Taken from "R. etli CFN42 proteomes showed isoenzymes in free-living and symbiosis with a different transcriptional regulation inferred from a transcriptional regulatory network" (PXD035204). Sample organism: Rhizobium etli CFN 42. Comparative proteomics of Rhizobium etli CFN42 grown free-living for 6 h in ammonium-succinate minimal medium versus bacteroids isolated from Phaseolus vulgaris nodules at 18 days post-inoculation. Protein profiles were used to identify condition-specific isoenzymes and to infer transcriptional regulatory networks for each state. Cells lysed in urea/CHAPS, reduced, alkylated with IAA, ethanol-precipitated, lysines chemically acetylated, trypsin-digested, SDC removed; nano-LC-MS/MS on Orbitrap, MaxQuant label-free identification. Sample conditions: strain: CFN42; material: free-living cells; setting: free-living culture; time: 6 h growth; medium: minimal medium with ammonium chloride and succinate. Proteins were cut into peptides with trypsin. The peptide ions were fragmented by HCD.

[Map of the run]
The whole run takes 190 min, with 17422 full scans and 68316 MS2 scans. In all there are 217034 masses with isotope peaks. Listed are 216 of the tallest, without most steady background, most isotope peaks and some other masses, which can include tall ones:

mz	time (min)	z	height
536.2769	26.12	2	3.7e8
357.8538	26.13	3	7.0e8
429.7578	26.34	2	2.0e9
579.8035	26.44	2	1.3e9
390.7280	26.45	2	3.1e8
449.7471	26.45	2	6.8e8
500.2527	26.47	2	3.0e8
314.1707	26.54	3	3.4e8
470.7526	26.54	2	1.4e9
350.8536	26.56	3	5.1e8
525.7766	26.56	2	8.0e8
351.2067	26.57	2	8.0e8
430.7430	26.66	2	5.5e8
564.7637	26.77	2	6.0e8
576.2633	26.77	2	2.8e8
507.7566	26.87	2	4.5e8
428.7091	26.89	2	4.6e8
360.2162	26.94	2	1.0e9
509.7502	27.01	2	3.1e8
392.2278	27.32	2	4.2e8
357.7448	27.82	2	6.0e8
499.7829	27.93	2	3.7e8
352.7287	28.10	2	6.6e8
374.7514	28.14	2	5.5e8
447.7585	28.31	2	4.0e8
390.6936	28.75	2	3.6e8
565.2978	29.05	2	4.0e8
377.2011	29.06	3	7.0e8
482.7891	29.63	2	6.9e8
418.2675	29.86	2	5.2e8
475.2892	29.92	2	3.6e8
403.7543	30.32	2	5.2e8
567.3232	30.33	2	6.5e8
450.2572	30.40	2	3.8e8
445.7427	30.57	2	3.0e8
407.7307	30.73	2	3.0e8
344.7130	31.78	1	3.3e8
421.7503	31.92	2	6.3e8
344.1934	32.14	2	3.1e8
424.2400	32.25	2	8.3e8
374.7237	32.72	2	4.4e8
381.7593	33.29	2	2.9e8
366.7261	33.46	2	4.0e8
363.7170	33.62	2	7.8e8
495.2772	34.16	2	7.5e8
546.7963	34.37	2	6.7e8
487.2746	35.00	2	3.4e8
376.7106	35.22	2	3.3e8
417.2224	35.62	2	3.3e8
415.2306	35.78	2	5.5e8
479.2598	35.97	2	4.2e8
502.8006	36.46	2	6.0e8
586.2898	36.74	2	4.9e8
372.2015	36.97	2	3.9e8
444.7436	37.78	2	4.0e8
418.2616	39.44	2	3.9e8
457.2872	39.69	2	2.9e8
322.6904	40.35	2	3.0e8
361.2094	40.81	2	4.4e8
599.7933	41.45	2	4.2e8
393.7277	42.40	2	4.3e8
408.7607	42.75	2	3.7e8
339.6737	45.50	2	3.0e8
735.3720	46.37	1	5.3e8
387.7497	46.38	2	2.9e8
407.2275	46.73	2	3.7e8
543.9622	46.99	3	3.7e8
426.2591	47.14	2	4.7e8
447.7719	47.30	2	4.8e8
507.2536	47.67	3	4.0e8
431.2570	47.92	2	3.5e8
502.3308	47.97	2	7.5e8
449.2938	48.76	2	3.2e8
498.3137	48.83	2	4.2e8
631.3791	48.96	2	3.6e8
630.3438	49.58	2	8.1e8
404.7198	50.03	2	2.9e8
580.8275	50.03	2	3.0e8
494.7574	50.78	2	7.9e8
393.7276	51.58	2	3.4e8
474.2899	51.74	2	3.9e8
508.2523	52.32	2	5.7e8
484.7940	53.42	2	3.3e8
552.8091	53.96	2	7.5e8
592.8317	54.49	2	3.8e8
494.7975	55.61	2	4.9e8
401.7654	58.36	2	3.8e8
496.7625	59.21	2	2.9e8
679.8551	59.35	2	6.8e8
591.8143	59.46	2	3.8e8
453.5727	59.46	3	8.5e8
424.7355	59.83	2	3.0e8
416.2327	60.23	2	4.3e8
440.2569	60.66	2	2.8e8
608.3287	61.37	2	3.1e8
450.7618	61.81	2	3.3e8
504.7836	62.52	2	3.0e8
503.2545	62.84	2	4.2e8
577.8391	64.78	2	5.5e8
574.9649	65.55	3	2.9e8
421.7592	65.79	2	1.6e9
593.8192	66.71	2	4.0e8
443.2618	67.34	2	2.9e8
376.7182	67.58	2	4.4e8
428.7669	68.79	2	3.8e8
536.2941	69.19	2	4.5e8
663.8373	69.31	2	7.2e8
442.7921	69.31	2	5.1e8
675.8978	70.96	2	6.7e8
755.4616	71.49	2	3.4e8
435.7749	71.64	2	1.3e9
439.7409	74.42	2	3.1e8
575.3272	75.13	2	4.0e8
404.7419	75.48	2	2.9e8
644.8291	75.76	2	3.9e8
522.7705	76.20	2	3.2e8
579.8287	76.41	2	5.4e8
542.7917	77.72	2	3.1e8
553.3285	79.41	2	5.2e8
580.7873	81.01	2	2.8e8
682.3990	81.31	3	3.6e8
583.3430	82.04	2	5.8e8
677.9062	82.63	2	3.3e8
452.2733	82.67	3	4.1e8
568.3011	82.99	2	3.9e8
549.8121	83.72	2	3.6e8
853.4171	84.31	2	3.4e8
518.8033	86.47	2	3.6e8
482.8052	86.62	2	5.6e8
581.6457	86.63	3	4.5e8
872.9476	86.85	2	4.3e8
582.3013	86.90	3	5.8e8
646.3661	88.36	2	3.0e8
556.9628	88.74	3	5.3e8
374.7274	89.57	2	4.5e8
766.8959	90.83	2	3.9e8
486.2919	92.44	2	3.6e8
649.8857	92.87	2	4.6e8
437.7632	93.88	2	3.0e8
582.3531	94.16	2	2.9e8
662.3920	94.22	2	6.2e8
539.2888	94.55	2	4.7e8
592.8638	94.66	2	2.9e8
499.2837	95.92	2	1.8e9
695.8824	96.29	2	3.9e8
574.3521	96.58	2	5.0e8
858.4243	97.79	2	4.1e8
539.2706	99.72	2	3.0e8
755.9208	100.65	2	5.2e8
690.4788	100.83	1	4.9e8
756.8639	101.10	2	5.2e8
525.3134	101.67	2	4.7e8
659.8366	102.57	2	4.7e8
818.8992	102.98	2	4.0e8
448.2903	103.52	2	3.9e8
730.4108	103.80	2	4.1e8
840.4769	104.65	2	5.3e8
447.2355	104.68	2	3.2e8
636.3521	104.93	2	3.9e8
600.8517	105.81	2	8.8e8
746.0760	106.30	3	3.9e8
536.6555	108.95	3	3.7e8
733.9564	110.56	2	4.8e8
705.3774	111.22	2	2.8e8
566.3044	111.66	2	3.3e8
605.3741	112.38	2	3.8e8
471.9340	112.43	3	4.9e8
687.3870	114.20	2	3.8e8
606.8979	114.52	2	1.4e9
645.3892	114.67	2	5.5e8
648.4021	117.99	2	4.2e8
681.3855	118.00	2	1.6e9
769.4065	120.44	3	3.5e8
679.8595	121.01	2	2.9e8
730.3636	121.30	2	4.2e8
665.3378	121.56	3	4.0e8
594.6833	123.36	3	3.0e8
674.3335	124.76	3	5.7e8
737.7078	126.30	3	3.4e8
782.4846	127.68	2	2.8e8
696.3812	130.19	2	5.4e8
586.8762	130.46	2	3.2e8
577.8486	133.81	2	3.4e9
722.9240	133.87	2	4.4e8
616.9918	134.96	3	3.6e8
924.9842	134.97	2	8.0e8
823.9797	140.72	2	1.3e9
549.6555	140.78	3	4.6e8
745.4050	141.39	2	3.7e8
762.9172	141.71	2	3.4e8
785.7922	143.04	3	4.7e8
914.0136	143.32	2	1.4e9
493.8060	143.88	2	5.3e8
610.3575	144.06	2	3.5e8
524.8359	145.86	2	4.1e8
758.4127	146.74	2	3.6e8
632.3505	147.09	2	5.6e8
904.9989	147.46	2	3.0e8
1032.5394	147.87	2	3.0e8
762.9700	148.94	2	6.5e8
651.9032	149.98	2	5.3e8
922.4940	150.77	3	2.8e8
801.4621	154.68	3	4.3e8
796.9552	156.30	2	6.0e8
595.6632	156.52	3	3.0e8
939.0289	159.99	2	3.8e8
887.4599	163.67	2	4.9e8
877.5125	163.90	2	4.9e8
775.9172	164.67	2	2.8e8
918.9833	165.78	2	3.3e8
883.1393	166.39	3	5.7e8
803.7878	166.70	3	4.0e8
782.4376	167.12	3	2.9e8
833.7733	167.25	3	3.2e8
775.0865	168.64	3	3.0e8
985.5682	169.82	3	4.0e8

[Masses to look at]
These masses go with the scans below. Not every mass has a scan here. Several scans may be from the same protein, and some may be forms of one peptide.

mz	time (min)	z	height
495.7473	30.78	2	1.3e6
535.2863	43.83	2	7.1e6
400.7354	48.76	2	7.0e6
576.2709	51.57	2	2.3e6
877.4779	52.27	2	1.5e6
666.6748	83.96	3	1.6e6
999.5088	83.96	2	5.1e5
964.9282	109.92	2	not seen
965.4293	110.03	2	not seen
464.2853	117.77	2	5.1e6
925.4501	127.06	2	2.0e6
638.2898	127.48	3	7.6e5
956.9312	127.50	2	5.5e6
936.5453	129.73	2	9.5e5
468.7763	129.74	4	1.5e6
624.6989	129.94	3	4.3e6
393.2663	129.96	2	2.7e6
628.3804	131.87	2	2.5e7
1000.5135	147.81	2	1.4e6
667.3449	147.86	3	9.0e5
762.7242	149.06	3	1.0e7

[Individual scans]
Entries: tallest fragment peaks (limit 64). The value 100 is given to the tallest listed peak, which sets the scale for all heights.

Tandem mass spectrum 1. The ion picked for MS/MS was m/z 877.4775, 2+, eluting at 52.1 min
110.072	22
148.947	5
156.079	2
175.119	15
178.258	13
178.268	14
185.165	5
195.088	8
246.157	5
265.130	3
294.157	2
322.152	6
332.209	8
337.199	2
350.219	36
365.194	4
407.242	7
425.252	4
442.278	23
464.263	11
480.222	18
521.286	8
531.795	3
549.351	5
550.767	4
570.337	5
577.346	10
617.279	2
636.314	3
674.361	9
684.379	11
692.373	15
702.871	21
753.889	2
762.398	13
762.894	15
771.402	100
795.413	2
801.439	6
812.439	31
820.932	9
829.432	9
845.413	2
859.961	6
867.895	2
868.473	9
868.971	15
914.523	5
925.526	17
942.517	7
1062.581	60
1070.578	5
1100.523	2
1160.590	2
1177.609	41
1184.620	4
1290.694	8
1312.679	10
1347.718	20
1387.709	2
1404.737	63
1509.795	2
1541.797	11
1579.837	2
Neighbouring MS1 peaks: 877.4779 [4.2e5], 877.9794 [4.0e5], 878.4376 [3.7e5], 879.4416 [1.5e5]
Candidate peptides:
1. LVHGGIDHIQNQPVAR (near certain)
Source protein: Methionine import ATP-binding protein MetN (metN, Q2K284)
Ion assignments:
110.072	22	imm H
148.947	5	n/a
156.079	2	n/a
175.119	15	y1
178.258	13	n/a
178.268	14	n/a
185.165	5	a2
195.088	8	int. HG
246.157	5	y2
265.130	3	n/a
294.157	2	int. VHG
322.152	6	n/a
332.209	8	b3-H2O
337.199	2	n/a
350.219	36	b3
365.194	4	int. HGGI
407.242	7	b4
425.252	4	y4-NH3
442.278	23	y4
464.263	11	b5
480.222	18	n/a
521.286	8	n/a
531.795	3	y9^2
549.351	5	a6
550.767	4	n/a
570.337	5	y5
577.346	10	b6
617.279	2	n/a
636.314	3	n/a
674.361	9	y12^2
684.379	11	y6
692.373	15	b7
702.871	21	y13^2
753.889	2	n/a
762.398	13	y14-H2O^2
762.894	15	y14-NH3^2
771.402	100	y14^2
795.413	2	y7-NH3
801.439	6	a8
812.439	31	y7
820.932	9	y15^2
829.432	9	b8
845.413	2	n/a
859.961	6	n/a
867.895	2	n/a
868.473	9	prec-H2O^2
868.971	15	prec-NH3^2
914.523	5	a9
925.526	17	y8
942.517	7	b9
1062.581	60	y9
1070.578	5	b10
1100.523	2	n/a
1160.590	2	y10-NH3
1177.609	41	y10
1184.620	4	b11
1290.694	8	y11
1312.679	10	b12
1347.718	20	y12
1387.709	2	y13-NH3
1404.737	63	y13
1509.795	2	n/a
1541.797	11	y14
1579.837	2	b15

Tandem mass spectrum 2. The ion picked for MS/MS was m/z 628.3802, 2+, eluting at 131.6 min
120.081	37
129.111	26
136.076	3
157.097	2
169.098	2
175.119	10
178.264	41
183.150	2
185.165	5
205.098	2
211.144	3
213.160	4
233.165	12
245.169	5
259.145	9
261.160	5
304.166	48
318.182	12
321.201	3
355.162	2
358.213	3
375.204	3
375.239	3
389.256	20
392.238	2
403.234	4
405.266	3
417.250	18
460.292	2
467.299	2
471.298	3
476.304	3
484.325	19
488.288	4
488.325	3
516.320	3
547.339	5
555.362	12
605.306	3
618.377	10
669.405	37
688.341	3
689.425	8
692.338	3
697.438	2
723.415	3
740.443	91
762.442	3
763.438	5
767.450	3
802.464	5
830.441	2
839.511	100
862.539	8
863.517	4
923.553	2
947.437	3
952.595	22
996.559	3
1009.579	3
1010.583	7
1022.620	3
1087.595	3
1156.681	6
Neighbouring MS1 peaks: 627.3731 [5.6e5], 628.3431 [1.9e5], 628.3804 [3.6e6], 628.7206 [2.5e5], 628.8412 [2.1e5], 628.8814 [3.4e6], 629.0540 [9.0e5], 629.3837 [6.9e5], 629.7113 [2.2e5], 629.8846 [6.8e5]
Candidate peptides:
1. VGFIVANAPVIR (near certain)
Source protein: Probable aminotransferase protein (RHE_CH02729, Q2K6N7)
Ion assignments:
120.081	37	imm F
129.111	26	n/a
136.076	3	n/a
157.097	2	b2
169.098	2	int. AP
175.119	10	y1
178.264	41	n/a
183.150	2	n/a
185.165	5	int. IV-CO
205.098	2	int. GF
211.144	3	n/a
213.160	4	int. IV
233.165	12	int. FI-CO
245.169	5	n/a
259.145	9	n/a
261.160	5	int. FI
304.166	48	b3
318.182	12	int. GFI
321.201	3	n/a
355.162	2	n/a
358.213	3	n/a
375.204	3	n/a
375.239	3	n/a
389.256	20	a4
392.238	2	n/a
403.234	4	n/a
405.266	3	n/a
417.250	18	b4
460.292	2	n/a
467.299	2	y4-NH3
471.298	3	n/a
476.304	3	n/a
484.325	19	y4
488.288	4	n/a
488.325	3	a5
516.320	3	b5
547.339	5	n/a
555.362	12	y5
605.306	3	n/a
618.377	10	n/a
669.405	37	y6
688.341	3	n/a
689.425	8	n/a
692.338	3	n/a
697.438	2	n/a
723.415	3	y7-NH3
740.443	91	y7
762.442	3	n/a
763.438	5	n/a
767.450	3	n/a
802.464	5	n/a
830.441	2	n/a
839.511	100	y8
862.539	8	n/a
863.517	4	n/a
923.553	2	n/a
947.437	3	n/a
952.595	22	y9
996.559	3	n/a
1009.579	3	n/a
1010.583	7	n/a
1022.620	3	n/a
1087.595	3	n/a
1156.681	6	y11

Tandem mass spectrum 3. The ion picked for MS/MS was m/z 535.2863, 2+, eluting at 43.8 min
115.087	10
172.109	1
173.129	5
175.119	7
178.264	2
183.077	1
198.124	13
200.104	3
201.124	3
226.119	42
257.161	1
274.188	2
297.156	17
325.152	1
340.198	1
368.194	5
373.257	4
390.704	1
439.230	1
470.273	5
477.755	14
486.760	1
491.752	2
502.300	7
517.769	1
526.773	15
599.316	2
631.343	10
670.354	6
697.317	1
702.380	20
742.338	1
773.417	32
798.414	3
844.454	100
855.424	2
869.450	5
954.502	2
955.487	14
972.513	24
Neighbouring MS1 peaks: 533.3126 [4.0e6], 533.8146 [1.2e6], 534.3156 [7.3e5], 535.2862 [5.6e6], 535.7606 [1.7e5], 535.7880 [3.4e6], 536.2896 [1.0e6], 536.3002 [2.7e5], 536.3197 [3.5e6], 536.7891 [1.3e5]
Candidate peptides:
1. PQAAAEEVVR (near certain)
Source protein: Methionine import ATP-binding protein MetN (metN, Q2K284)
Ion assignments:
115.087	10	n/a
172.109	1	int. QA-CO
173.129	5	n/a
175.119	7	y1
178.264	2	n/a
183.077	1	n/a
198.124	13	a2
200.104	3	int. QA
201.124	3	n/a
226.119	42	b2
257.161	1	y2-NH3
274.188	2	y2
297.156	17	b3
325.152	1	n/a
340.198	1	a4
368.194	5	b4
373.257	4	y3
390.704	1	n/a
439.230	1	b5
470.273	5	n/a
477.755	14	y9-H2O^2
486.760	1	y9^2
491.752	2	n/a
502.300	7	y4
517.769	1	n/a
526.773	15	prec-NH3^2
599.316	2	n/a
631.343	10	y5
670.354	6	n/a
697.317	1	b7
702.380	20	y6
742.338	1	n/a
773.417	32	y7
798.414	3	n/a
844.454	100	y8
855.424	2	n/a
869.450	5	n/a
954.502	2	y9-H2O
955.487	14	y9-NH3
972.513	24	y9

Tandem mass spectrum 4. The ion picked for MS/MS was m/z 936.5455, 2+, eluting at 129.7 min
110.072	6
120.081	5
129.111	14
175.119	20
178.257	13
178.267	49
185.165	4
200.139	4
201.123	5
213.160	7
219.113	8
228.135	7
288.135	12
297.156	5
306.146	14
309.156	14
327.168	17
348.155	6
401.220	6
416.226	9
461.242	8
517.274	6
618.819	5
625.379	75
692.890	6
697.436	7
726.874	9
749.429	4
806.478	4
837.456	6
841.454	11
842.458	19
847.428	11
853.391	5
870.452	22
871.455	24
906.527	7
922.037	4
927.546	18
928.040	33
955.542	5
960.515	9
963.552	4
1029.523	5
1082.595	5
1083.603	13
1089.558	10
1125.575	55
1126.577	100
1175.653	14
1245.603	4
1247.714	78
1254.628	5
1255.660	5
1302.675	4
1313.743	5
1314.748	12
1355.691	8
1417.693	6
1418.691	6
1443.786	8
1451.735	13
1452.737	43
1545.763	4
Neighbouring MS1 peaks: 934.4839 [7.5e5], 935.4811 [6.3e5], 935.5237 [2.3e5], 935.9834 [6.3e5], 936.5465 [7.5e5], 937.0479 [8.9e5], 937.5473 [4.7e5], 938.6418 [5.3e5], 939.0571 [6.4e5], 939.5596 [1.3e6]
Candidate peptides:
1. SLLGGIRPQLPDHILSR (very likely)
Source protein: Methionine import ATP-binding protein MetN (metN, Q2K284)
Ion assignments:
110.072	6	imm H
120.081	5	n/a
129.111	14	n/a
175.119	20	y1
178.257	13	n/a
178.267	49	n/a
185.165	4	n/a
200.139	4	n/a
201.123	5	b2
213.160	7	n/a
219.113	8	n/a
228.135	7	int. LGG
288.135	12	n/a
297.156	5	n/a
306.146	14	n/a
309.156	14	n/a
327.168	17	n/a
348.155	6	n/a
401.220	6	n/a
416.226	9	n/a
461.242	8	n/a
517.274	6	n/a
618.819	5	n/a
625.379	75	y5
692.890	6	b13^2
697.436	7	b7
726.874	9	n/a
749.429	4	b14^2
806.478	4	n/a
837.456	6	y7
841.454	11	n/a
842.458	19	n/a
847.428	11	n/a
853.391	5	n/a
870.452	22	n/a
871.455	24	n/a
906.527	7	n/a
922.037	4	n/a
927.546	18	prec-H2O^2
928.040	33	prec-NH3^2
955.542	5	n/a
960.515	9	n/a
963.552	4	n/a
1029.523	5	n/a
1082.595	5	n/a
1083.603	13	n/a
1089.558	10	n/a
1125.575	55	n/a
1126.577	100	n/a
1175.653	14	y10
1245.603	4	n/a
1247.714	78	b12
1254.628	5	n/a
1255.660	5	n/a
1302.675	4	n/a
1313.743	5	y11-H2O
1314.748	12	n/a
1355.691	8	n/a
1417.693	6	n/a
1418.691	6	n/a
1443.786	8	n/a
1451.735	13	n/a
1452.737	43	n/a
1545.763	4	n/a

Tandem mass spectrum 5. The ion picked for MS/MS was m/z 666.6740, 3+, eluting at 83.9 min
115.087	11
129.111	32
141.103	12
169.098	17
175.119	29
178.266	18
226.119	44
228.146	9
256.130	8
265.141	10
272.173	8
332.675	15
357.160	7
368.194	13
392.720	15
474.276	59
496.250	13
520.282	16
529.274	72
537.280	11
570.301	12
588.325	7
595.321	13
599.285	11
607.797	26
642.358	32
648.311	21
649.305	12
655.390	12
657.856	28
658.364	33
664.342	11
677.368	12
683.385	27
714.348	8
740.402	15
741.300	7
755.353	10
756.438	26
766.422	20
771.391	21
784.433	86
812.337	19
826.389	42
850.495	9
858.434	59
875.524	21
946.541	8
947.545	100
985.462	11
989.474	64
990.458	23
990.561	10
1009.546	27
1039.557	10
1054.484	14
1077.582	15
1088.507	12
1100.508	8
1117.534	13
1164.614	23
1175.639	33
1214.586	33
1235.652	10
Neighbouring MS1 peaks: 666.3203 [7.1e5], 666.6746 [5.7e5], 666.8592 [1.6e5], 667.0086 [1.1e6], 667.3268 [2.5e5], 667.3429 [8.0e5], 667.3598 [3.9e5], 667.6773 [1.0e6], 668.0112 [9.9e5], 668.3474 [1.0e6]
Candidate peptides:
1. ARPGSTITPQMSELPQER (near certain)
Source protein: Multidrug-efflux system secretion protein, HlyD family (mexE2, Q2K4W3)
Ion assignments:
115.087	11	n/a
129.111	32	n/a
141.103	12	n/a
169.098	17	n/a
175.119	29	y1
178.266	18	n/a
226.119	44	int. PQ
228.146	9	b2
256.130	8	n/a
265.141	10	y4^2
272.173	8	n/a
332.675	15	n/a
357.160	7	int. PQM
368.194	13	n/a
392.720	15	b8^2
474.276	59	n/a
496.250	13	n/a
520.282	16	n/a
529.274	72	y4
537.280	11	n/a
570.301	12	b6
588.325	7	n/a
595.321	13	n/a
599.285	11	y10-NH3^2
607.797	26	y10^2
642.358	32	y5
648.311	21	n/a
649.305	12	n/a
655.390	12	a7
657.856	28	n/a
658.364	33	n/a
664.342	11	n/a
677.368	12	n/a
683.385	27	b7
714.348	8	n/a
740.402	15	n/a
741.300	7	n/a
755.353	10	n/a
756.438	26	a8
766.422	20	b8-H2O
771.391	21	n/a
784.433	86	b8
812.337	19	n/a
826.389	42	n/a
850.495	9	n/a
858.434	59	y7
875.524	21	n/a
946.541	8	n/a
947.545	100	n/a
985.462	11	n/a
989.474	64	y8
990.458	23	n/a
990.561	10	n/a
1009.546	27	b10
1039.557	10	n/a
1054.484	14	n/a
1077.582	15	n/a
1088.507	12	n/a
1100.508	8	y9-NH3
1117.534	13	y9
1164.614	23	n/a
1175.639	33	n/a
1214.586	33	y10
1235.652	10	n/a

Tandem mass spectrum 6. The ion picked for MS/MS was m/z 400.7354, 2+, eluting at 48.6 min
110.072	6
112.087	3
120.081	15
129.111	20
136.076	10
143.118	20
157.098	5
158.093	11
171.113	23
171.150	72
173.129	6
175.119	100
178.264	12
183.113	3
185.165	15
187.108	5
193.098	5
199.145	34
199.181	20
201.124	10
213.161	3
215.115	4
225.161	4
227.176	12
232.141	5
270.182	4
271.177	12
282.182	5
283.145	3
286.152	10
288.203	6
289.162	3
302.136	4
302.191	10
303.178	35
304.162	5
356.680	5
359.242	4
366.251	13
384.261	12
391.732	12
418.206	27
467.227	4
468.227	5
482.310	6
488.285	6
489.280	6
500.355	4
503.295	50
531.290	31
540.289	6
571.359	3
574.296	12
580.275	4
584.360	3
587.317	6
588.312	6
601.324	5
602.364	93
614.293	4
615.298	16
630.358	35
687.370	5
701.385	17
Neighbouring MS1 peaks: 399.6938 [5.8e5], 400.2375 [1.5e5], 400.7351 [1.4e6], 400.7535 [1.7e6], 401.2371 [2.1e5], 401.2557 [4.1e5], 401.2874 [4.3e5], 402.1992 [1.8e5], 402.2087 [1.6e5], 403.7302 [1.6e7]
Candidate peptides:
1. VAVIDAGR (near certain)
Source protein: Methionine import ATP-binding protein MetN (metN, Q2K284)
Ion assignments:
110.072	6	n/a
112.087	3	imm R-NH3
120.081	15	n/a
129.111	20	n/a
136.076	10	n/a
143.118	20	a2
157.098	5	n/a
158.093	11	y1-NH3
171.113	23	b2
171.150	72	n/a
173.129	6	n/a
175.119	100	y1
178.264	12	n/a
183.113	3	n/a
185.165	15	n/a
187.108	5	n/a
193.098	5	n/a
199.145	34	n/a
199.181	20	n/a
201.124	10	n/a
213.161	3	n/a
215.115	4	y2-NH3
225.161	4	n/a
227.176	12	n/a
232.141	5	y2
270.182	4	b3
271.177	12	n/a
282.182	5	n/a
283.145	3	n/a
286.152	10	y3-NH3
288.203	6	n/a
289.162	3	n/a
302.136	4	n/a
302.191	10	n/a
303.178	35	y3
304.162	5	n/a
356.680	5	n/a
359.242	4	n/a
366.251	13	n/a
384.261	12	n/a
391.732	12	prec-H2O^2
418.206	27	y4
467.227	4	n/a
468.227	5	n/a
482.310	6	n/a
488.285	6	n/a
489.280	6	n/a
500.355	4	n/a
503.295	50	n/a
531.290	31	y5
540.289	6	n/a
571.359	3	n/a
574.296	12	n/a
580.275	4	n/a
584.360	3	n/a
587.317	6	n/a
588.312	6	n/a
601.324	5	n/a
602.364	93	n/a
614.293	4	n/a
615.298	16	n/a
630.358	35	y6
687.370	5	n/a
701.385	17	n/a

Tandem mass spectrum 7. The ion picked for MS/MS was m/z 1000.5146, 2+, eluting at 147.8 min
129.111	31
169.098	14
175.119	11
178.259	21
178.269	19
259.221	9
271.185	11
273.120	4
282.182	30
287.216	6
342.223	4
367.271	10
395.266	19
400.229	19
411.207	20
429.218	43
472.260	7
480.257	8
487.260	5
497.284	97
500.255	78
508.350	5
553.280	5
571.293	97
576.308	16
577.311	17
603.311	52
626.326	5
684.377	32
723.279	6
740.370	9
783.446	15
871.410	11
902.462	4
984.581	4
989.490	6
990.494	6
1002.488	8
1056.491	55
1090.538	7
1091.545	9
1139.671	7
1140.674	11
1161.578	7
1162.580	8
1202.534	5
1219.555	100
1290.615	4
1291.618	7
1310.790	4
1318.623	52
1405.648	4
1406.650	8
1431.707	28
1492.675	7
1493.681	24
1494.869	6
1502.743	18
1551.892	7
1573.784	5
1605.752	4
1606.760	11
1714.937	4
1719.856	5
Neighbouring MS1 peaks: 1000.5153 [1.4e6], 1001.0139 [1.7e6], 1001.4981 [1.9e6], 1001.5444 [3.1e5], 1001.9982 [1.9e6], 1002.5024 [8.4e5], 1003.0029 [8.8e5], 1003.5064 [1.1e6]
Candidate peptides:
1. PALLLSDEATSALDPETTR (very likely)
Source protein: Methionine import ATP-binding protein MetN (metN, Q2K284)
Ion assignments:
129.111	31	n/a
169.098	14	b2
175.119	11	y1
178.259	21	n/a
178.269	19	n/a
259.221	9	n/a
271.185	11	n/a
273.120	4	n/a
282.182	30	b3
287.216	6	n/a
342.223	4	n/a
367.271	10	a4
395.266	19	b4
400.229	19	n/a
411.207	20	n/a
429.218	43	n/a
472.260	7	n/a
480.257	8	n/a
487.260	5	n/a
497.284	97	n/a
500.255	78	n/a
508.350	5	b5
553.280	5	n/a
571.293	97	n/a
576.308	16	n/a
577.311	17	n/a
603.311	52	y5
626.326	5	n/a
684.377	32	n/a
723.279	6	n/a
740.370	9	n/a
783.446	15	n/a
871.410	11	n/a
902.462	4	y8
984.581	4	n/a
989.490	6	y9
990.494	6	y9 isotope
1002.488	8	n/a
1056.491	55	n/a
1090.538	7	y10
1091.545	9	y10 isotope
1139.671	7	n/a
1140.674	11	n/a
1161.578	7	y11
1162.580	8	y11 isotope
1202.534	5	n/a
1219.555	100	n/a
1290.615	4	y12
1291.618	7	n/a
1310.790	4	n/a
1318.623	52	n/a
1405.648	4	y13
1406.650	8	n/a
1431.707	28	n/a
1492.675	7	y14
1493.681	24	n/a
1494.869	6	n/a
1502.743	18	n/a
1551.892	7	n/a
1573.784	5	n/a
1605.752	4	y15
1606.760	11	n/a
1714.937	4	n/a
1719.856	5	n/a

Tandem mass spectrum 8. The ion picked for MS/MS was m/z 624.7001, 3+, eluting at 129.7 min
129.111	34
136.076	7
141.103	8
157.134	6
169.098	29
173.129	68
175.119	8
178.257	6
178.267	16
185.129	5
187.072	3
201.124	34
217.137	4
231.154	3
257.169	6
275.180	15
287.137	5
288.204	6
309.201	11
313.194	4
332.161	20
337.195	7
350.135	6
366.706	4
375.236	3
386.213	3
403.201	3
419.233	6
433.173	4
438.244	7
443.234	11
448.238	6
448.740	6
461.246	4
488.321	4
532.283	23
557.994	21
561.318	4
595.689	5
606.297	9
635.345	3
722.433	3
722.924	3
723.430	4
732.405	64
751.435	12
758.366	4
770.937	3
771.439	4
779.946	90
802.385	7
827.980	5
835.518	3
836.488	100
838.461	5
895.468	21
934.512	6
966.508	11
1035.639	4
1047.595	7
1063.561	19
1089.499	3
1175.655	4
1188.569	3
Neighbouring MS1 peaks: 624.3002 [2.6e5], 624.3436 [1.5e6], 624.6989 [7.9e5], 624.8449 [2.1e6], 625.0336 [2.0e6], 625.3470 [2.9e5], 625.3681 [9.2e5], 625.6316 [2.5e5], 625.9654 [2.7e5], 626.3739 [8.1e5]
Same neutral mass as scan 4, in a different charge state and at about the same time. Recurring here: scan 4's b2, y1 and y10.
Candidate peptides:
1. SLLGGIRPQLPDHILSR (near certain)
Source protein: Methionine import ATP-binding protein MetN (metN, Q2K284)
Ion assignments:
129.111	34	n/a
136.076	7	n/a
141.103	8	n/a
157.134	6	n/a
169.098	29	n/a
173.129	68	a2
175.119	8	y1
178.257	6	n/a
178.267	16	n/a
185.129	5	n/a
187.072	3	n/a
201.124	34	b2
217.137	4	n/a
231.154	3	n/a
257.169	6	n/a
275.180	15	n/a
287.137	5	n/a
288.204	6	n/a
309.201	11	n/a
313.194	4	y5^2
332.161	20	n/a
337.195	7	n/a
350.135	6	n/a
366.706	4	n/a
375.236	3	y3
386.213	3	n/a
403.201	3	n/a
419.233	6	y7^2
433.173	4	n/a
438.244	7	n/a
443.234	11	n/a
448.238	6	n/a
448.740	6	n/a
461.246	4	n/a
488.321	4	y4
532.283	23	n/a
557.994	21	y15^3
561.318	4	n/a
595.689	5	y16^3
606.297	9	n/a
635.345	3	n/a
722.433	3	n/a
722.924	3	y12^2
723.430	4	y12^2 isotope
732.405	64	n/a
751.435	12	y13^2
758.366	4	n/a
770.937	3	y14-H2O^2
771.439	4	y14-NH3^2
779.946	90	y14^2
802.385	7	n/a
827.980	5	y15-NH3^2
835.518	3	n/a
836.488	100	y15^2
838.461	5	n/a
895.468	21	n/a
934.512	6	n/a
966.508	11	n/a
1035.639	4	b10
1047.595	7	n/a
1063.561	19	n/a
1089.499	3	n/a
1175.655	4	y10
1188.569	3	n/a

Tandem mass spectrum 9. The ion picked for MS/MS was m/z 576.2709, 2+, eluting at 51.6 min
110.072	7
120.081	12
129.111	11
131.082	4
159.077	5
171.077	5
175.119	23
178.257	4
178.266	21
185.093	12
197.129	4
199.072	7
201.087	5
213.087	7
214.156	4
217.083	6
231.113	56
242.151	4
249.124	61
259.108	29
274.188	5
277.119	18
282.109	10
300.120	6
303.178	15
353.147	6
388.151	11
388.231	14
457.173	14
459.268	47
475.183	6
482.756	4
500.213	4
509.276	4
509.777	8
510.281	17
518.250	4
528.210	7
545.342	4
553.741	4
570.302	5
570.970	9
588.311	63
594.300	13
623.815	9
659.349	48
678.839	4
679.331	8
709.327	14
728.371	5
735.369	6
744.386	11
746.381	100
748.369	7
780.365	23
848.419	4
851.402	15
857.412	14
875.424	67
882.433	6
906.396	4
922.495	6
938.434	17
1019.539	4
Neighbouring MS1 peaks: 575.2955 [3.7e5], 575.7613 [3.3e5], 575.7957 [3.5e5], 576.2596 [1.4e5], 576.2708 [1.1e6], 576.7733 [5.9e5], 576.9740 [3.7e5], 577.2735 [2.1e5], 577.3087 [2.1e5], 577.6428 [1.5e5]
Candidate peptides:
1. EFESAEANVR (near certain)
Source protein: Multidrug-efflux system secretion protein, HlyD family (mexE2, Q2K4W3)
Ion assignments:
110.072	7	n/a
120.081	12	imm F
129.111	11	n/a
131.082	4	int. SA-CO
159.077	5	int. SA
171.077	5	n/a
175.119	23	y1
178.257	4	n/a
178.266	21	n/a
185.093	12	n/a
197.129	4	n/a
199.072	7	int. ES-H2O
201.087	5	int. AE
213.087	7	n/a
214.156	4	n/a
217.083	6	int. ES
231.113	56	n/a
242.151	4	n/a
249.124	61	a2
259.108	29	b2-H2O
274.188	5	y2
277.119	18	b2
282.109	10	n/a
300.120	6	n/a
303.178	15	n/a
353.147	6	n/a
388.151	11	b3-H2O
388.231	14	y3
457.173	14	n/a
459.268	47	y4
475.183	6	b4-H2O
482.756	4	n/a
500.213	4	n/a
509.276	4	n/a
509.777	8	n/a
510.281	17	n/a
518.250	4	n/a
528.210	7	n/a
545.342	4	n/a
553.741	4	n/a
570.302	5	y5-H2O
570.970	9	n/a
588.311	63	y5
594.300	13	n/a
623.815	9	n/a
659.349	48	y6
678.839	4	n/a
679.331	8	n/a
709.327	14	n/a
728.371	5	y7-H2O
735.369	6	n/a
744.386	11	n/a
746.381	100	y7
748.369	7	n/a
780.365	23	n/a
848.419	4	n/a
851.402	15	n/a
857.412	14	y8-H2O
875.424	67	y8
882.433	6	n/a
906.396	4	n/a
922.495	6	n/a
938.434	17	n/a
1019.539	4	n/a

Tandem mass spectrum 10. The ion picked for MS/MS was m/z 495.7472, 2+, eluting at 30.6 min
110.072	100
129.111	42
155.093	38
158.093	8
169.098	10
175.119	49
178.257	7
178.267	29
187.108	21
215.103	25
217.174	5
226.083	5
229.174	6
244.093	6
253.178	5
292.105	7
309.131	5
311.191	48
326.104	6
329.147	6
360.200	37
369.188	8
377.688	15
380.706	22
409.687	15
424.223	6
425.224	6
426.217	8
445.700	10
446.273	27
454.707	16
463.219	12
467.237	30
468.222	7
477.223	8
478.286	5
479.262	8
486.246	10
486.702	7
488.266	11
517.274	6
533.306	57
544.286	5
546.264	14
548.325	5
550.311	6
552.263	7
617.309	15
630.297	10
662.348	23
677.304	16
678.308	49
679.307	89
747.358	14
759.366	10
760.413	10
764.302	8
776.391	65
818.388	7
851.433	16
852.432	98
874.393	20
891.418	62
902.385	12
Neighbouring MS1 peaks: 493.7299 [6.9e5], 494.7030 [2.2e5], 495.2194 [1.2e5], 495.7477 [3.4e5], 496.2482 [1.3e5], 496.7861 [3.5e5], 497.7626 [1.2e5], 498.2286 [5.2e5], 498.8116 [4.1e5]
Candidate peptides:
1. VDNESGTIR (near certain)
Source protein: Multidrug-efflux system secretion protein, HlyD family (mexE2, Q2K4W3)
Ion assignments:
110.072	100	n/a
129.111	42	n/a
155.093	38	n/a
158.093	8	y1-NH3
169.098	10	n/a
175.119	49	y1
178.257	7	n/a
178.267	29	n/a
187.108	21	a2
215.103	25	b2
217.174	5	n/a
226.083	5	n/a
229.174	6	n/a
244.093	6	n/a
253.178	5	n/a
292.105	7	n/a
309.131	5	n/a
311.191	48	n/a
326.104	6	n/a
329.147	6	b3
360.200	37	n/a
369.188	8	n/a
377.688	15	n/a
380.706	22	n/a
409.687	15	n/a
424.223	6	n/a
425.224	6	n/a
426.217	8	n/a
445.700	10	n/a
446.273	27	y4
454.707	16	n/a
463.219	12	n/a
467.237	30	n/a
468.222	7	n/a
477.223	8	n/a
478.286	5	n/a
479.262	8	n/a
486.246	10	n/a
486.702	7	n/a
488.266	11	n/a
517.274	6	n/a
533.306	57	y5
544.286	5	n/a
546.264	14	n/a
548.325	5	n/a
550.311	6	n/a
552.263	7	n/a
617.309	15	n/a
630.297	10	n/a
662.348	23	y6
677.304	16	n/a
678.308	49	n/a
679.307	89	n/a
747.358	14	n/a
759.366	10	y7-NH3
760.413	10	n/a
764.302	8	n/a
776.391	65	y7
818.388	7	n/a
851.433	16	n/a
852.432	98	n/a
874.393	20	y8-NH3
891.418	62	y8
902.385	12	n/a

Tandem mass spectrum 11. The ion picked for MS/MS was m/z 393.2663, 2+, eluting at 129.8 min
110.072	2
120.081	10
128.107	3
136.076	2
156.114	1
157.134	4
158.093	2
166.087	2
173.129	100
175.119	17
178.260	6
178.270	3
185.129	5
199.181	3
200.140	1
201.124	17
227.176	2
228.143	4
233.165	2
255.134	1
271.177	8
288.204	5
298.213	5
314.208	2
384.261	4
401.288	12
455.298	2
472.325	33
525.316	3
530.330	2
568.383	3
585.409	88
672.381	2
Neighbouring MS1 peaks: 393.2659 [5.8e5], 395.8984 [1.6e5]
Candidate peptides:
1. SILALLR (near certain)
Source protein: Methionine import ATP-binding protein MetN (metN, Q2K284) (or a close relative)
Ion assignments:
110.072	2	n/a
120.081	10	n/a
128.107	3	n/a
136.076	2	n/a
156.114	1	n/a
157.134	4	int. LA-CO
158.093	2	y1-NH3
166.087	2	n/a
173.129	100	a2
175.119	17	y1
178.260	6	n/a
178.270	3	n/a
185.129	5	int. LA
199.181	3	int. IL-CO
200.140	1	n/a
201.124	17	b2
227.176	2	int. IL
228.143	4	n/a
233.165	2	n/a
255.134	1	n/a
271.177	8	y2-NH3
288.204	5	y2
298.213	5	int. ILA
314.208	2	b3
384.261	4	prec-H2O^2
401.288	12	y3
455.298	2	y4-NH3
472.325	33	y4
525.316	3	n/a
530.330	2	n/a
568.383	3	y5-NH3
585.409	88	y5
672.381	2	n/a

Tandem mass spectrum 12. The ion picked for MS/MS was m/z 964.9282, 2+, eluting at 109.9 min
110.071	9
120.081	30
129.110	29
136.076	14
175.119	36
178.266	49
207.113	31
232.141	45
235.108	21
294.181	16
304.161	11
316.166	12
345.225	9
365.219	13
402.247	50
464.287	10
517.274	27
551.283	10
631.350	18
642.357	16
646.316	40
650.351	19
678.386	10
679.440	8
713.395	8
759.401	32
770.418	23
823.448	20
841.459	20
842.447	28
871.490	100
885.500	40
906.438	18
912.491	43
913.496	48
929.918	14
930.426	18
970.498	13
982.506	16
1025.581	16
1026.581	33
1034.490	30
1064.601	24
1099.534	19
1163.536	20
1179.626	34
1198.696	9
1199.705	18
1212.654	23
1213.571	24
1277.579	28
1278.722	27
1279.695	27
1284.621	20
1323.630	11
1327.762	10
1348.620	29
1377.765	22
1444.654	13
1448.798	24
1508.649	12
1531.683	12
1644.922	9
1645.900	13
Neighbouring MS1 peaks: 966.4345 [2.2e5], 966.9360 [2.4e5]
Candidate peptides:
1. VSFSC[Carbamidomethyl]ANEQM[Oxidation]IEDGIGR (near certain)
Source protein: Probable aminotransferase protein (RHE_CH02729, Q2K6N7)
Ion assignments:
110.071	9	n/a
120.081	30	imm F
129.110	29	n/a
136.076	14	n/a
175.119	36	y1
178.266	49	n/a
207.113	31	n/a
232.141	45	y2
235.108	21	n/a
294.181	16	n/a
304.161	11	n/a
316.166	12	b3-H2O
345.225	9	y3
365.219	13	n/a
402.247	50	y4
464.287	10	n/a
517.274	27	y5
551.283	10	n/a
631.350	18	n/a
642.357	16	n/a
646.316	40	y6
650.351	19	n/a
678.386	10	n/a
679.440	8	n/a
713.395	8	n/a
759.401	32	y7
770.418	23	n/a
823.448	20	n/a
841.459	20	n/a
842.447	28	n/a
871.490	100	n/a
885.500	40	n/a
906.438	18	y8
912.491	43	n/a
913.496	48	n/a
929.918	14	n/a
930.426	18	n/a
970.498	13	y9-CH4SO
982.506	16	n/a
1025.581	16	n/a
1026.581	33	n/a
1034.490	30	y9
1064.601	24	n/a
1099.534	19	y10-CH4SO
1163.536	20	y10
1179.626	34	n/a
1198.696	9	n/a
1199.705	18	n/a
1212.654	23	n/a
1213.571	24	n/a
1277.579	28	y11
1278.722	27	n/a
1279.695	27	n/a
1284.621	20	y12-CH4SO
1323.630	11	n/a
1327.762	10	n/a
1348.620	29	y12
1377.765	22	n/a
1444.654	13	y13-CH4SO
1448.798	24	n/a
1508.649	12	y13
1531.683	12	y14-CH4SO
1644.922	9	n/a
1645.900	13	n/a

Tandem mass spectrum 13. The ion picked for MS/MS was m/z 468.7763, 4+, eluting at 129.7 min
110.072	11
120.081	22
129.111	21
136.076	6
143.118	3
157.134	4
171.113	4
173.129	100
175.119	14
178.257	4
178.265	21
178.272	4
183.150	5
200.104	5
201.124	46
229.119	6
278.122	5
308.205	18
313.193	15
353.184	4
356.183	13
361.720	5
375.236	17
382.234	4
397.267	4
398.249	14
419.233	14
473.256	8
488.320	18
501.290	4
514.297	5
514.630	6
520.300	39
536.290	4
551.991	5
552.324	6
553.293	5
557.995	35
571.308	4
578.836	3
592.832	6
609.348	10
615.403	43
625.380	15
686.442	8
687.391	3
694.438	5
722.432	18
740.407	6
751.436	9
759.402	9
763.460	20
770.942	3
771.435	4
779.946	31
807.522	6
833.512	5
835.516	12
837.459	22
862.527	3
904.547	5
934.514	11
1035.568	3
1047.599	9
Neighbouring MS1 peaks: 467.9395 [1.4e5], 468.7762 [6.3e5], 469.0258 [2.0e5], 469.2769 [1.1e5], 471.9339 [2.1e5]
Same neutral mass as scan 4, in a different charge state and at about the same time. Shared peaks include scan 4's b2, y1, y5 and y7.
Candidate peptides:
1. SLLGGIRPQLPDHILSR (near certain)
Source protein: Methionine import ATP-binding protein MetN (metN, Q2K284)
Ion assignments:
110.072	11	imm H
120.081	22	n/a
129.111	21	n/a
136.076	6	n/a
143.118	3	int. LG-CO
157.134	4	n/a
171.113	4	int. LG
173.129	100	a2
175.119	14	y1
178.257	4	n/a
178.265	21	n/a
178.272	4	n/a
183.150	5	n/a
200.104	5	n/a
201.124	46	b2
229.119	6	n/a
278.122	5	n/a
308.205	18	n/a
313.193	15	y5^2
353.184	4	n/a
356.183	13	n/a
361.720	5	n/a
375.236	17	y3
382.234	4	n/a
397.267	4	n/a
398.249	14	n/a
419.233	14	y7^2
473.256	8	n/a
488.320	18	y4
501.290	4	y13^3
514.297	5	n/a
514.630	6	n/a
520.300	39	y14^3
536.290	4	n/a
551.991	5	n/a
552.324	6	n/a
553.293	5	n/a
557.995	35	y15^3
571.308	4	n/a
578.836	3	n/a
592.832	6	n/a
609.348	10	n/a
615.403	43	n/a
625.380	15	y5
686.442	8	n/a
687.391	3	n/a
694.438	5	n/a
722.432	18	n/a
740.407	6	y6
751.436	9	y13^2
759.402	9	n/a
763.460	20	n/a
770.942	3	y14-H2O^2
771.435	4	y14-NH3^2
779.946	31	y14^2
807.522	6	n/a
833.512	5	n/a
835.516	12	n/a
837.459	22	y7
862.527	3	n/a
904.547	5	b9-H2O
934.514	11	n/a
1035.568	3	n/a
1047.599	9	n/a

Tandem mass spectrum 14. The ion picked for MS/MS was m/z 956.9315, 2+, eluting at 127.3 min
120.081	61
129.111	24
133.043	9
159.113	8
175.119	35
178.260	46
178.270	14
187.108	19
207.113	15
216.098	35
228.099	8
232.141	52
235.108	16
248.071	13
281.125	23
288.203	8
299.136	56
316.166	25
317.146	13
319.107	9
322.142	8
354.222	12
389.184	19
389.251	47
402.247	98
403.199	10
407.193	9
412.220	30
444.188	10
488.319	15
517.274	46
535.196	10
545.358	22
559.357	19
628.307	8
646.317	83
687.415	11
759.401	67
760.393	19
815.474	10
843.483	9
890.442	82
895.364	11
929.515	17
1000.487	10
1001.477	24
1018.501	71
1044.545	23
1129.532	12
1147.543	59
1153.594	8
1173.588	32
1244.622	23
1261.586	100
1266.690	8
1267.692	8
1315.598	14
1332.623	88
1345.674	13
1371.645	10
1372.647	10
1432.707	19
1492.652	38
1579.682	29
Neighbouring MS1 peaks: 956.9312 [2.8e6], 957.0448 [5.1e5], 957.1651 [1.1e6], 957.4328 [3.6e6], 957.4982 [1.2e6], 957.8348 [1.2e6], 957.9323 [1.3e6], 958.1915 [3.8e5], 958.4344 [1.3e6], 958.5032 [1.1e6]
Relative to scan 12, this peptide measures about 15.99 Da lighter. Recurring here: that scan's y1, y2, y4, y5, y6 and y7. Moved by the same mass: that scan's y8 to 890.442, y9 to 1018.501, y10 to 1147.543, y11 to 1261.586, y12 to 1332.623.
Candidate peptides:
1. VSFSC[Carbamidomethyl]ANEQMIEDGIGR (near certain)
Source protein: Probable aminotransferase protein (RHE_CH02729, Q2K6N7)
Ion assignments:
120.081	61	imm F
129.111	24	n/a
133.043	9	imm C(cam)
159.113	8	a2
175.119	35	y1
178.260	46	n/a
178.270	14	n/a
187.108	19	b2
207.113	15	int. SF-CO
216.098	35	n/a
228.099	8	n/a
232.141	52	y2
235.108	16	int. SF
248.071	13	int. SC[Carbamidomethyl]
281.125	23	n/a
288.203	8	n/a
299.136	56	n/a
316.166	25	b3-H2O
317.146	13	n/a
319.107	9	int. SC[Carbamidomethyl]A
322.142	8	int. SFS
354.222	12	n/a
389.184	19	n/a
389.251	47	n/a
402.247	98	y4
403.199	10	b4-H2O
407.193	9	n/a
412.220	30	n/a
444.188	10	n/a
488.319	15	n/a
517.274	46	y5
535.196	10	n/a
545.358	22	n/a
559.357	19	n/a
628.307	8	y6-H2O
646.317	83	y6
687.415	11	n/a
759.401	67	y7
760.393	19	n/a
815.474	10	n/a
843.483	9	n/a
890.442	82	y8
895.364	11	b8
929.515	17	n/a
1000.487	10	y9-H2O
1001.477	24	y9-NH3
1018.501	71	y9
1044.545	23	n/a
1129.532	12	y10-H2O
1147.543	59	y10
1153.594	8	n/a
1173.588	32	n/a
1244.622	23	n/a
1261.586	100	y11
1266.690	8	n/a
1267.692	8	n/a
1315.598	14	y12-NH3
1332.623	88	y12
1345.674	13	n/a
1371.645	10	n/a
1372.647	10	n/a
1432.707	19	n/a
1492.652	38	y13
1579.682	29	y14

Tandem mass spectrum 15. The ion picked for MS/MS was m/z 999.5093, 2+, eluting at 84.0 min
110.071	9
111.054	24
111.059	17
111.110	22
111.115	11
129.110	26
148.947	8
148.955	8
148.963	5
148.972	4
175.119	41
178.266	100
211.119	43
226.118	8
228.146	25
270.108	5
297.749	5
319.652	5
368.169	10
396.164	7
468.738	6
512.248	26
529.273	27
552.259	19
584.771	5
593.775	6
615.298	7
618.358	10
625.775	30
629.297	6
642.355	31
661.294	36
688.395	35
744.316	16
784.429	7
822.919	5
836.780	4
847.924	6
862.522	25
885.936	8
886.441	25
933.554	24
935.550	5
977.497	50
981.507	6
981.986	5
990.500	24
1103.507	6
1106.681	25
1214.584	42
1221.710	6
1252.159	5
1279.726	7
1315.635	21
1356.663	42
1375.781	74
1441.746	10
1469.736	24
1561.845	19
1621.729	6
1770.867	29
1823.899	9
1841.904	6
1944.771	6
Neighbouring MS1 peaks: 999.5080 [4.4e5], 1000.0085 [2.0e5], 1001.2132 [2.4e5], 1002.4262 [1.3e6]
The same neutral mass as scan 5, at another charge and at about the same time. Recurring here: that scan's b2, b8, y1, y4, y5 and y10.
Candidate peptides:
1. ARPGSTITPQMSELPQER (very likely)
Source protein: Multidrug-efflux system secretion protein, HlyD family (mexE2, Q2K4W3)
Ion assignments:
110.071	9	n/a
111.054	24	n/a
111.059	17	n/a
111.110	22	n/a
111.115	11	n/a
129.110	26	n/a
148.947	8	n/a
148.955	8	n/a
148.963	5	n/a
148.972	4	n/a
175.119	41	y1
178.266	100	n/a
211.119	43	b2-NH3
226.118	8	n/a
228.146	25	b2
270.108	5	n/a
297.749	5	n/a
319.652	5	n/a
368.169	10	n/a
396.164	7	n/a
468.738	6	n/a
512.248	26	y4-NH3
529.273	27	y4
552.259	19	n/a
584.771	5	n/a
593.775	6	n/a
615.298	7	n/a
618.358	10	n/a
625.775	30	n/a
629.297	6	n/a
642.355	31	y5
661.294	36	n/a
688.395	35	n/a
744.316	16	n/a
784.429	7	b8
822.919	5	n/a
836.780	4	n/a
847.924	6	b16^2
862.522	25	n/a
885.936	8	y16^2
886.441	25	n/a
933.554	24	n/a
935.550	5	n/a
977.497	50	n/a
981.507	6	n/a
981.986	5	n/a
990.500	24	prec-H2O^2
1103.507	6	n/a
1106.681	25	n/a
1214.584	42	y10
1221.710	6	n/a
1252.159	5	n/a
1279.726	7	n/a
1315.635	21	y11
1356.663	42	b13
1375.781	74	n/a
1441.746	10	a14
1469.736	24	b14
1561.845	19	n/a
1621.729	6	n/a
1770.867	29	y16
1823.899	9	b17
1841.904	6	n/a
1944.771	6	n/a

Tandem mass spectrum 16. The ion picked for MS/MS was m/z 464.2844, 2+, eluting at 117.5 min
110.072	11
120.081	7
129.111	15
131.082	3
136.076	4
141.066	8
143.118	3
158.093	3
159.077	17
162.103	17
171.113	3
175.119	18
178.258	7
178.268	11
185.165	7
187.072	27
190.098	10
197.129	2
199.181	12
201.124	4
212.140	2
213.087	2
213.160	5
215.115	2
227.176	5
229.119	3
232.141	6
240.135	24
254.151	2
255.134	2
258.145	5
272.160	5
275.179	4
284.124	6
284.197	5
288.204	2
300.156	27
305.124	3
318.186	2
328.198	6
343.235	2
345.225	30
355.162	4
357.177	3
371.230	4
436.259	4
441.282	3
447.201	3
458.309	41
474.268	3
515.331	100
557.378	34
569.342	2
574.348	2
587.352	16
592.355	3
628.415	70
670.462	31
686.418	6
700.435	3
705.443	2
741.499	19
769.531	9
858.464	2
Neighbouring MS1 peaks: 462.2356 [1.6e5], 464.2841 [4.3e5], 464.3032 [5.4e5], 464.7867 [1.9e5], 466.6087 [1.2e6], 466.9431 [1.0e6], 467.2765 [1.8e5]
Candidate peptides:
1. GEILGIIGR (near certain)
Source protein: Methionine import ATP-binding protein MetN (metN, Q2K284)
Ion assignments:
110.072	11	n/a
120.081	7	n/a
129.111	15	n/a
131.082	3	n/a
136.076	4	n/a
141.066	8	n/a
143.118	3	int. LG-CO
158.093	3	y1-NH3
159.077	17	a2
162.103	17	n/a
171.113	3	int. LG
175.119	18	y1
178.258	7	n/a
178.268	11	n/a
185.165	7	n/a
187.072	27	b2
190.098	10	n/a
197.129	2	n/a
199.181	12	int. IL-CO
201.124	4	n/a
212.140	2	n/a
213.087	2	n/a
213.160	5	n/a
215.115	2	y2-NH3
227.176	5	int. IL
229.119	3	n/a
232.141	6	y2
240.135	24	n/a
254.151	2	n/a
255.134	2	n/a
258.145	5	n/a
272.160	5	a3
275.179	4	n/a
284.124	6	n/a
284.197	5	int. ILG
288.204	2	n/a
300.156	27	b3
305.124	3	n/a
318.186	2	n/a
328.198	6	y3-NH3
343.235	2	n/a
345.225	30	y3
355.162	4	n/a
357.177	3	n/a
371.230	4	n/a
436.259	4	n/a
441.282	3	y4-NH3
447.201	3	n/a
458.309	41	y4
474.268	3	n/a
515.331	100	y5
557.378	34	n/a
569.342	2	n/a
574.348	2	n/a
587.352	16	n/a
592.355	3	n/a
628.415	70	y6
670.462	31	n/a
686.418	6	n/a
700.435	3	n/a
705.443	2	n/a
741.499	19	y7
769.531	9	n/a
858.464	2	n/a
Probably mixed in: GTVLVLGLR/2 at m/z 464.30, with 258.145 = b3; 288.204 = y2; 371.230 = b4; 557.378 = y5; 670.462 = y6; 769.531 = y7

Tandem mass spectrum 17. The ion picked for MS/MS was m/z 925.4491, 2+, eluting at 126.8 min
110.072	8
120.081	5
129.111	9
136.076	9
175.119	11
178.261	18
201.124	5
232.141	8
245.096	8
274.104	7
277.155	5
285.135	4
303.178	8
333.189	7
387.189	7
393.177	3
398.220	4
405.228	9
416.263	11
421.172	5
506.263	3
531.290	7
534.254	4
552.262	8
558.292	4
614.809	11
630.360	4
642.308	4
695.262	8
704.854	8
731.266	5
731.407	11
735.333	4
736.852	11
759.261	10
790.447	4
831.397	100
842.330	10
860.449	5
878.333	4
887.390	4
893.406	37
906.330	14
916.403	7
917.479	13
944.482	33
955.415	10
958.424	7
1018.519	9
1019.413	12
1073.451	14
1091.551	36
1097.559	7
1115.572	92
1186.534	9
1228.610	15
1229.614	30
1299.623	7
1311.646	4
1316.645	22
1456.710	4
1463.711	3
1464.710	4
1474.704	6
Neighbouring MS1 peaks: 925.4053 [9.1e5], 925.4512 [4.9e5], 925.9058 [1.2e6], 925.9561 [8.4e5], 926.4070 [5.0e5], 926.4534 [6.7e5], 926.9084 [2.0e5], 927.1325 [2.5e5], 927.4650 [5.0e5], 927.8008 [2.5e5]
Candidate peptides:
1. LSADFSNPTGETVDLAGR (near certain)
Source protein: Probable aminotransferase protein (RHE_CH02729, Q2K6N7)
Ion assignments:
110.072	8	n/a
120.081	5	imm F
129.111	9	n/a
136.076	9	n/a
175.119	11	y1
178.261	18	n/a
201.124	5	b2
232.141	8	y2
245.096	8	n/a
274.104	7	int. SAD
277.155	5	n/a
285.135	4	n/a
303.178	8	y3
333.189	7	n/a
387.189	7	b4
393.177	3	n/a
398.220	4	n/a
405.228	9	n/a
416.263	11	y4
421.172	5	int. SADF
506.263	3	a5
531.290	7	y5
534.254	4	b5
552.262	8	n/a
558.292	4	y11^2
614.809	11	n/a
630.360	4	y6
642.308	4	n/a
695.262	8	n/a
704.854	8	n/a
731.266	5	n/a
731.407	11	y7
735.333	4	b7
736.852	11	n/a
759.261	10	n/a
790.447	4	n/a
831.397	100	n/a
842.330	10	n/a
860.449	5	y8
878.333	4	n/a
887.390	4	n/a
893.406	37	n/a
906.330	14	n/a
916.403	7	b9-NH3
917.479	13	y9
944.482	33	n/a
955.415	10	n/a
958.424	7	n/a
1018.519	9	y10
1019.413	12	n/a
1073.451	14	n/a
1091.551	36	n/a
1097.559	7	y11-H2O
1115.572	92	y11
1186.534	9	n/a
1228.610	15	n/a
1229.614	30	y12
1299.623	7	y13-NH3
1311.646	4	n/a
1316.645	22	y13
1456.710	4	n/a
1463.711	3	y14
1464.710	4	y14 isotope
1474.704	6	n/a

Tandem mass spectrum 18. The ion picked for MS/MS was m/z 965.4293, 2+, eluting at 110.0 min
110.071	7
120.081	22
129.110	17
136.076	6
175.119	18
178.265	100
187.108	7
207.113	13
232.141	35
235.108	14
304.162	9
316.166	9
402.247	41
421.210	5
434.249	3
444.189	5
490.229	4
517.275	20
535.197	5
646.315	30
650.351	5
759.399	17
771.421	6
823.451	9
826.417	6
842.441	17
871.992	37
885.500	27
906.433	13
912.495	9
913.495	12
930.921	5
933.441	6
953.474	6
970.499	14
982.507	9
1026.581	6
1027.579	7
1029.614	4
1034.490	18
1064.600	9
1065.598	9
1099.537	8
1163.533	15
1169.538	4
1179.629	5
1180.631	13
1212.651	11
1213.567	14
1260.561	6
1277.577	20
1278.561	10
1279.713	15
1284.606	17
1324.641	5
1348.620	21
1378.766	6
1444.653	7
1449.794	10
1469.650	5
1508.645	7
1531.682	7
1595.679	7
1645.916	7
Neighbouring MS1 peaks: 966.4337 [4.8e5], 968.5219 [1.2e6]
Candidate peptides:
1. VSFSC[Carbamidomethyl]ANEQM[Oxidation]IEDGIGR as its M+1 isotope (near certain)
Source protein: Probable aminotransferase protein (RHE_CH02729, Q2K6N7)
Ion assignments:
110.071	7	n/a
120.081	22	imm F
129.110	17	n/a
136.076	6	n/a
175.119	18	y1
178.265	100	n/a
187.108	7	b2
207.113	13	n/a
232.141	35	y2
235.108	14	n/a
304.162	9	n/a
316.166	9	b3-H2O
402.247	41	y4
421.210	5	b4
434.249	3	n/a
444.189	5	n/a
490.229	4	n/a
517.275	20	y5
535.197	5	n/a
646.315	30	y6
650.351	5	n/a
759.399	17	y7
771.421	6	n/a
823.451	9	n/a
826.417	6	n/a
842.441	17	y8-CH4SO
871.992	37	n/a
885.500	27	n/a
906.433	13	y8
912.495	9	n/a
913.495	12	n/a
930.921	5	n/a
933.441	6	n/a
953.474	6	n/a
970.499	14	y9-CH4SO
982.507	9	n/a
1026.581	6	n/a
1027.579	7	n/a
1029.614	4	n/a
1034.490	18	y9
1064.600	9	n/a
1065.598	9	n/a
1099.537	8	y10-CH4SO
1163.533	15	y10
1169.538	4	n/a
1179.629	5	n/a
1180.631	13	n/a
1212.651	11	n/a
1213.567	14	n/a
1260.561	6	y11-NH3
1277.577	20	y11
1278.561	10	n/a
1279.713	15	n/a
1284.606	17	n/a
1324.641	5	n/a
1348.620	21	y12
1378.766	6	n/a
1444.653	7	y13-CH4SO
1449.794	10	n/a
1469.650	5	n/a
1508.645	7	y13
1531.682	7	y14-CH4SO
1595.679	7	y14
1645.916	7	n/a

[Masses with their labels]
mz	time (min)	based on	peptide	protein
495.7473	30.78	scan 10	VDNESGTIR	mexE2
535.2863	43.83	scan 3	PQAAAEEVVR	metN
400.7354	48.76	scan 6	VAVIDAGR	metN
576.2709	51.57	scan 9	EFESAEANVR	mexE2
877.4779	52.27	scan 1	LVHGGIDHIQNQPVAR	metN
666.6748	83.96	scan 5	ARPGSTITPQMSELPQER	mexE2
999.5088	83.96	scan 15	ARPGSTITPQMSELPQER	mexE2
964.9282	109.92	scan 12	VSFSC[Carbamidomethyl]ANEQM[Oxidation]IEDGIGR	Probable aminotransferase protein (Q2K6N7)
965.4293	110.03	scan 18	VSFSC[Carbamidomethyl]ANEQM[Oxidation]IEDGIGR as its M+1 isotope	Probable aminotransferase protein (Q2K6N7)
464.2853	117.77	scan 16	GEILGIIGR	metN
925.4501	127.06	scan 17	LSADFSNPTGETVDLAGR	Probable aminotransferase protein (Q2K6N7)
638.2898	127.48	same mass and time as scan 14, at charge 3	VSFSC[Carbamidomethyl]ANEQMIEDGIGR	Probable aminotransferase protein (Q2K6N7)
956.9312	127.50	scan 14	VSFSC[Carbamidomethyl]ANEQMIEDGIGR	Probable aminotransferase protein (Q2K6N7)
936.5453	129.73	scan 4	SLLGGIRPQLPDHILSR	metN
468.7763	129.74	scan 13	SLLGGIRPQLPDHILSR	metN
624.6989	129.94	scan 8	SLLGGIRPQLPDHILSR	metN
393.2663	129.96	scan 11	SILALLR	metN (or a close relative)
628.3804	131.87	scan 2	VGFIVANAPVIR	Probable aminotransferase protein (Q2K6N7)
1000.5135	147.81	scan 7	PALLLSDEATSALDPETTR	metN
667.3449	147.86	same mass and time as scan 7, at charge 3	PALLLSDEATSALDPETTR	metN
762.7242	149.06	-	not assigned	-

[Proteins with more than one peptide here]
- Scans 1, 3, 4, 6, 7, 8, 11, 13 and 16: 7 peptides of Methionine import ATP-binding protein MetN (metN, Q2K284). These scans cover residues 14-23, 47-55, 175-200, 227-234, 255-271 and 309-324 of its 361 residues. 1 of the peptides could also come from a close relative.
- Scans 2, 12, 14, 17 and 18: 3 peptides of Probable aminotransferase protein (RHE_CH02729, Q2K6N7). These scans cover residues 173-190, 255-266 and 379-395 of its 406 residues.
- Scans 5, 9, 10 and 15: 3 peptides of Multidrug-efflux system secretion protein, HlyD family (mexE2, Q2K4W3). These scans cover residues 143-152, 262-270 and 361-378 of its 392 residues.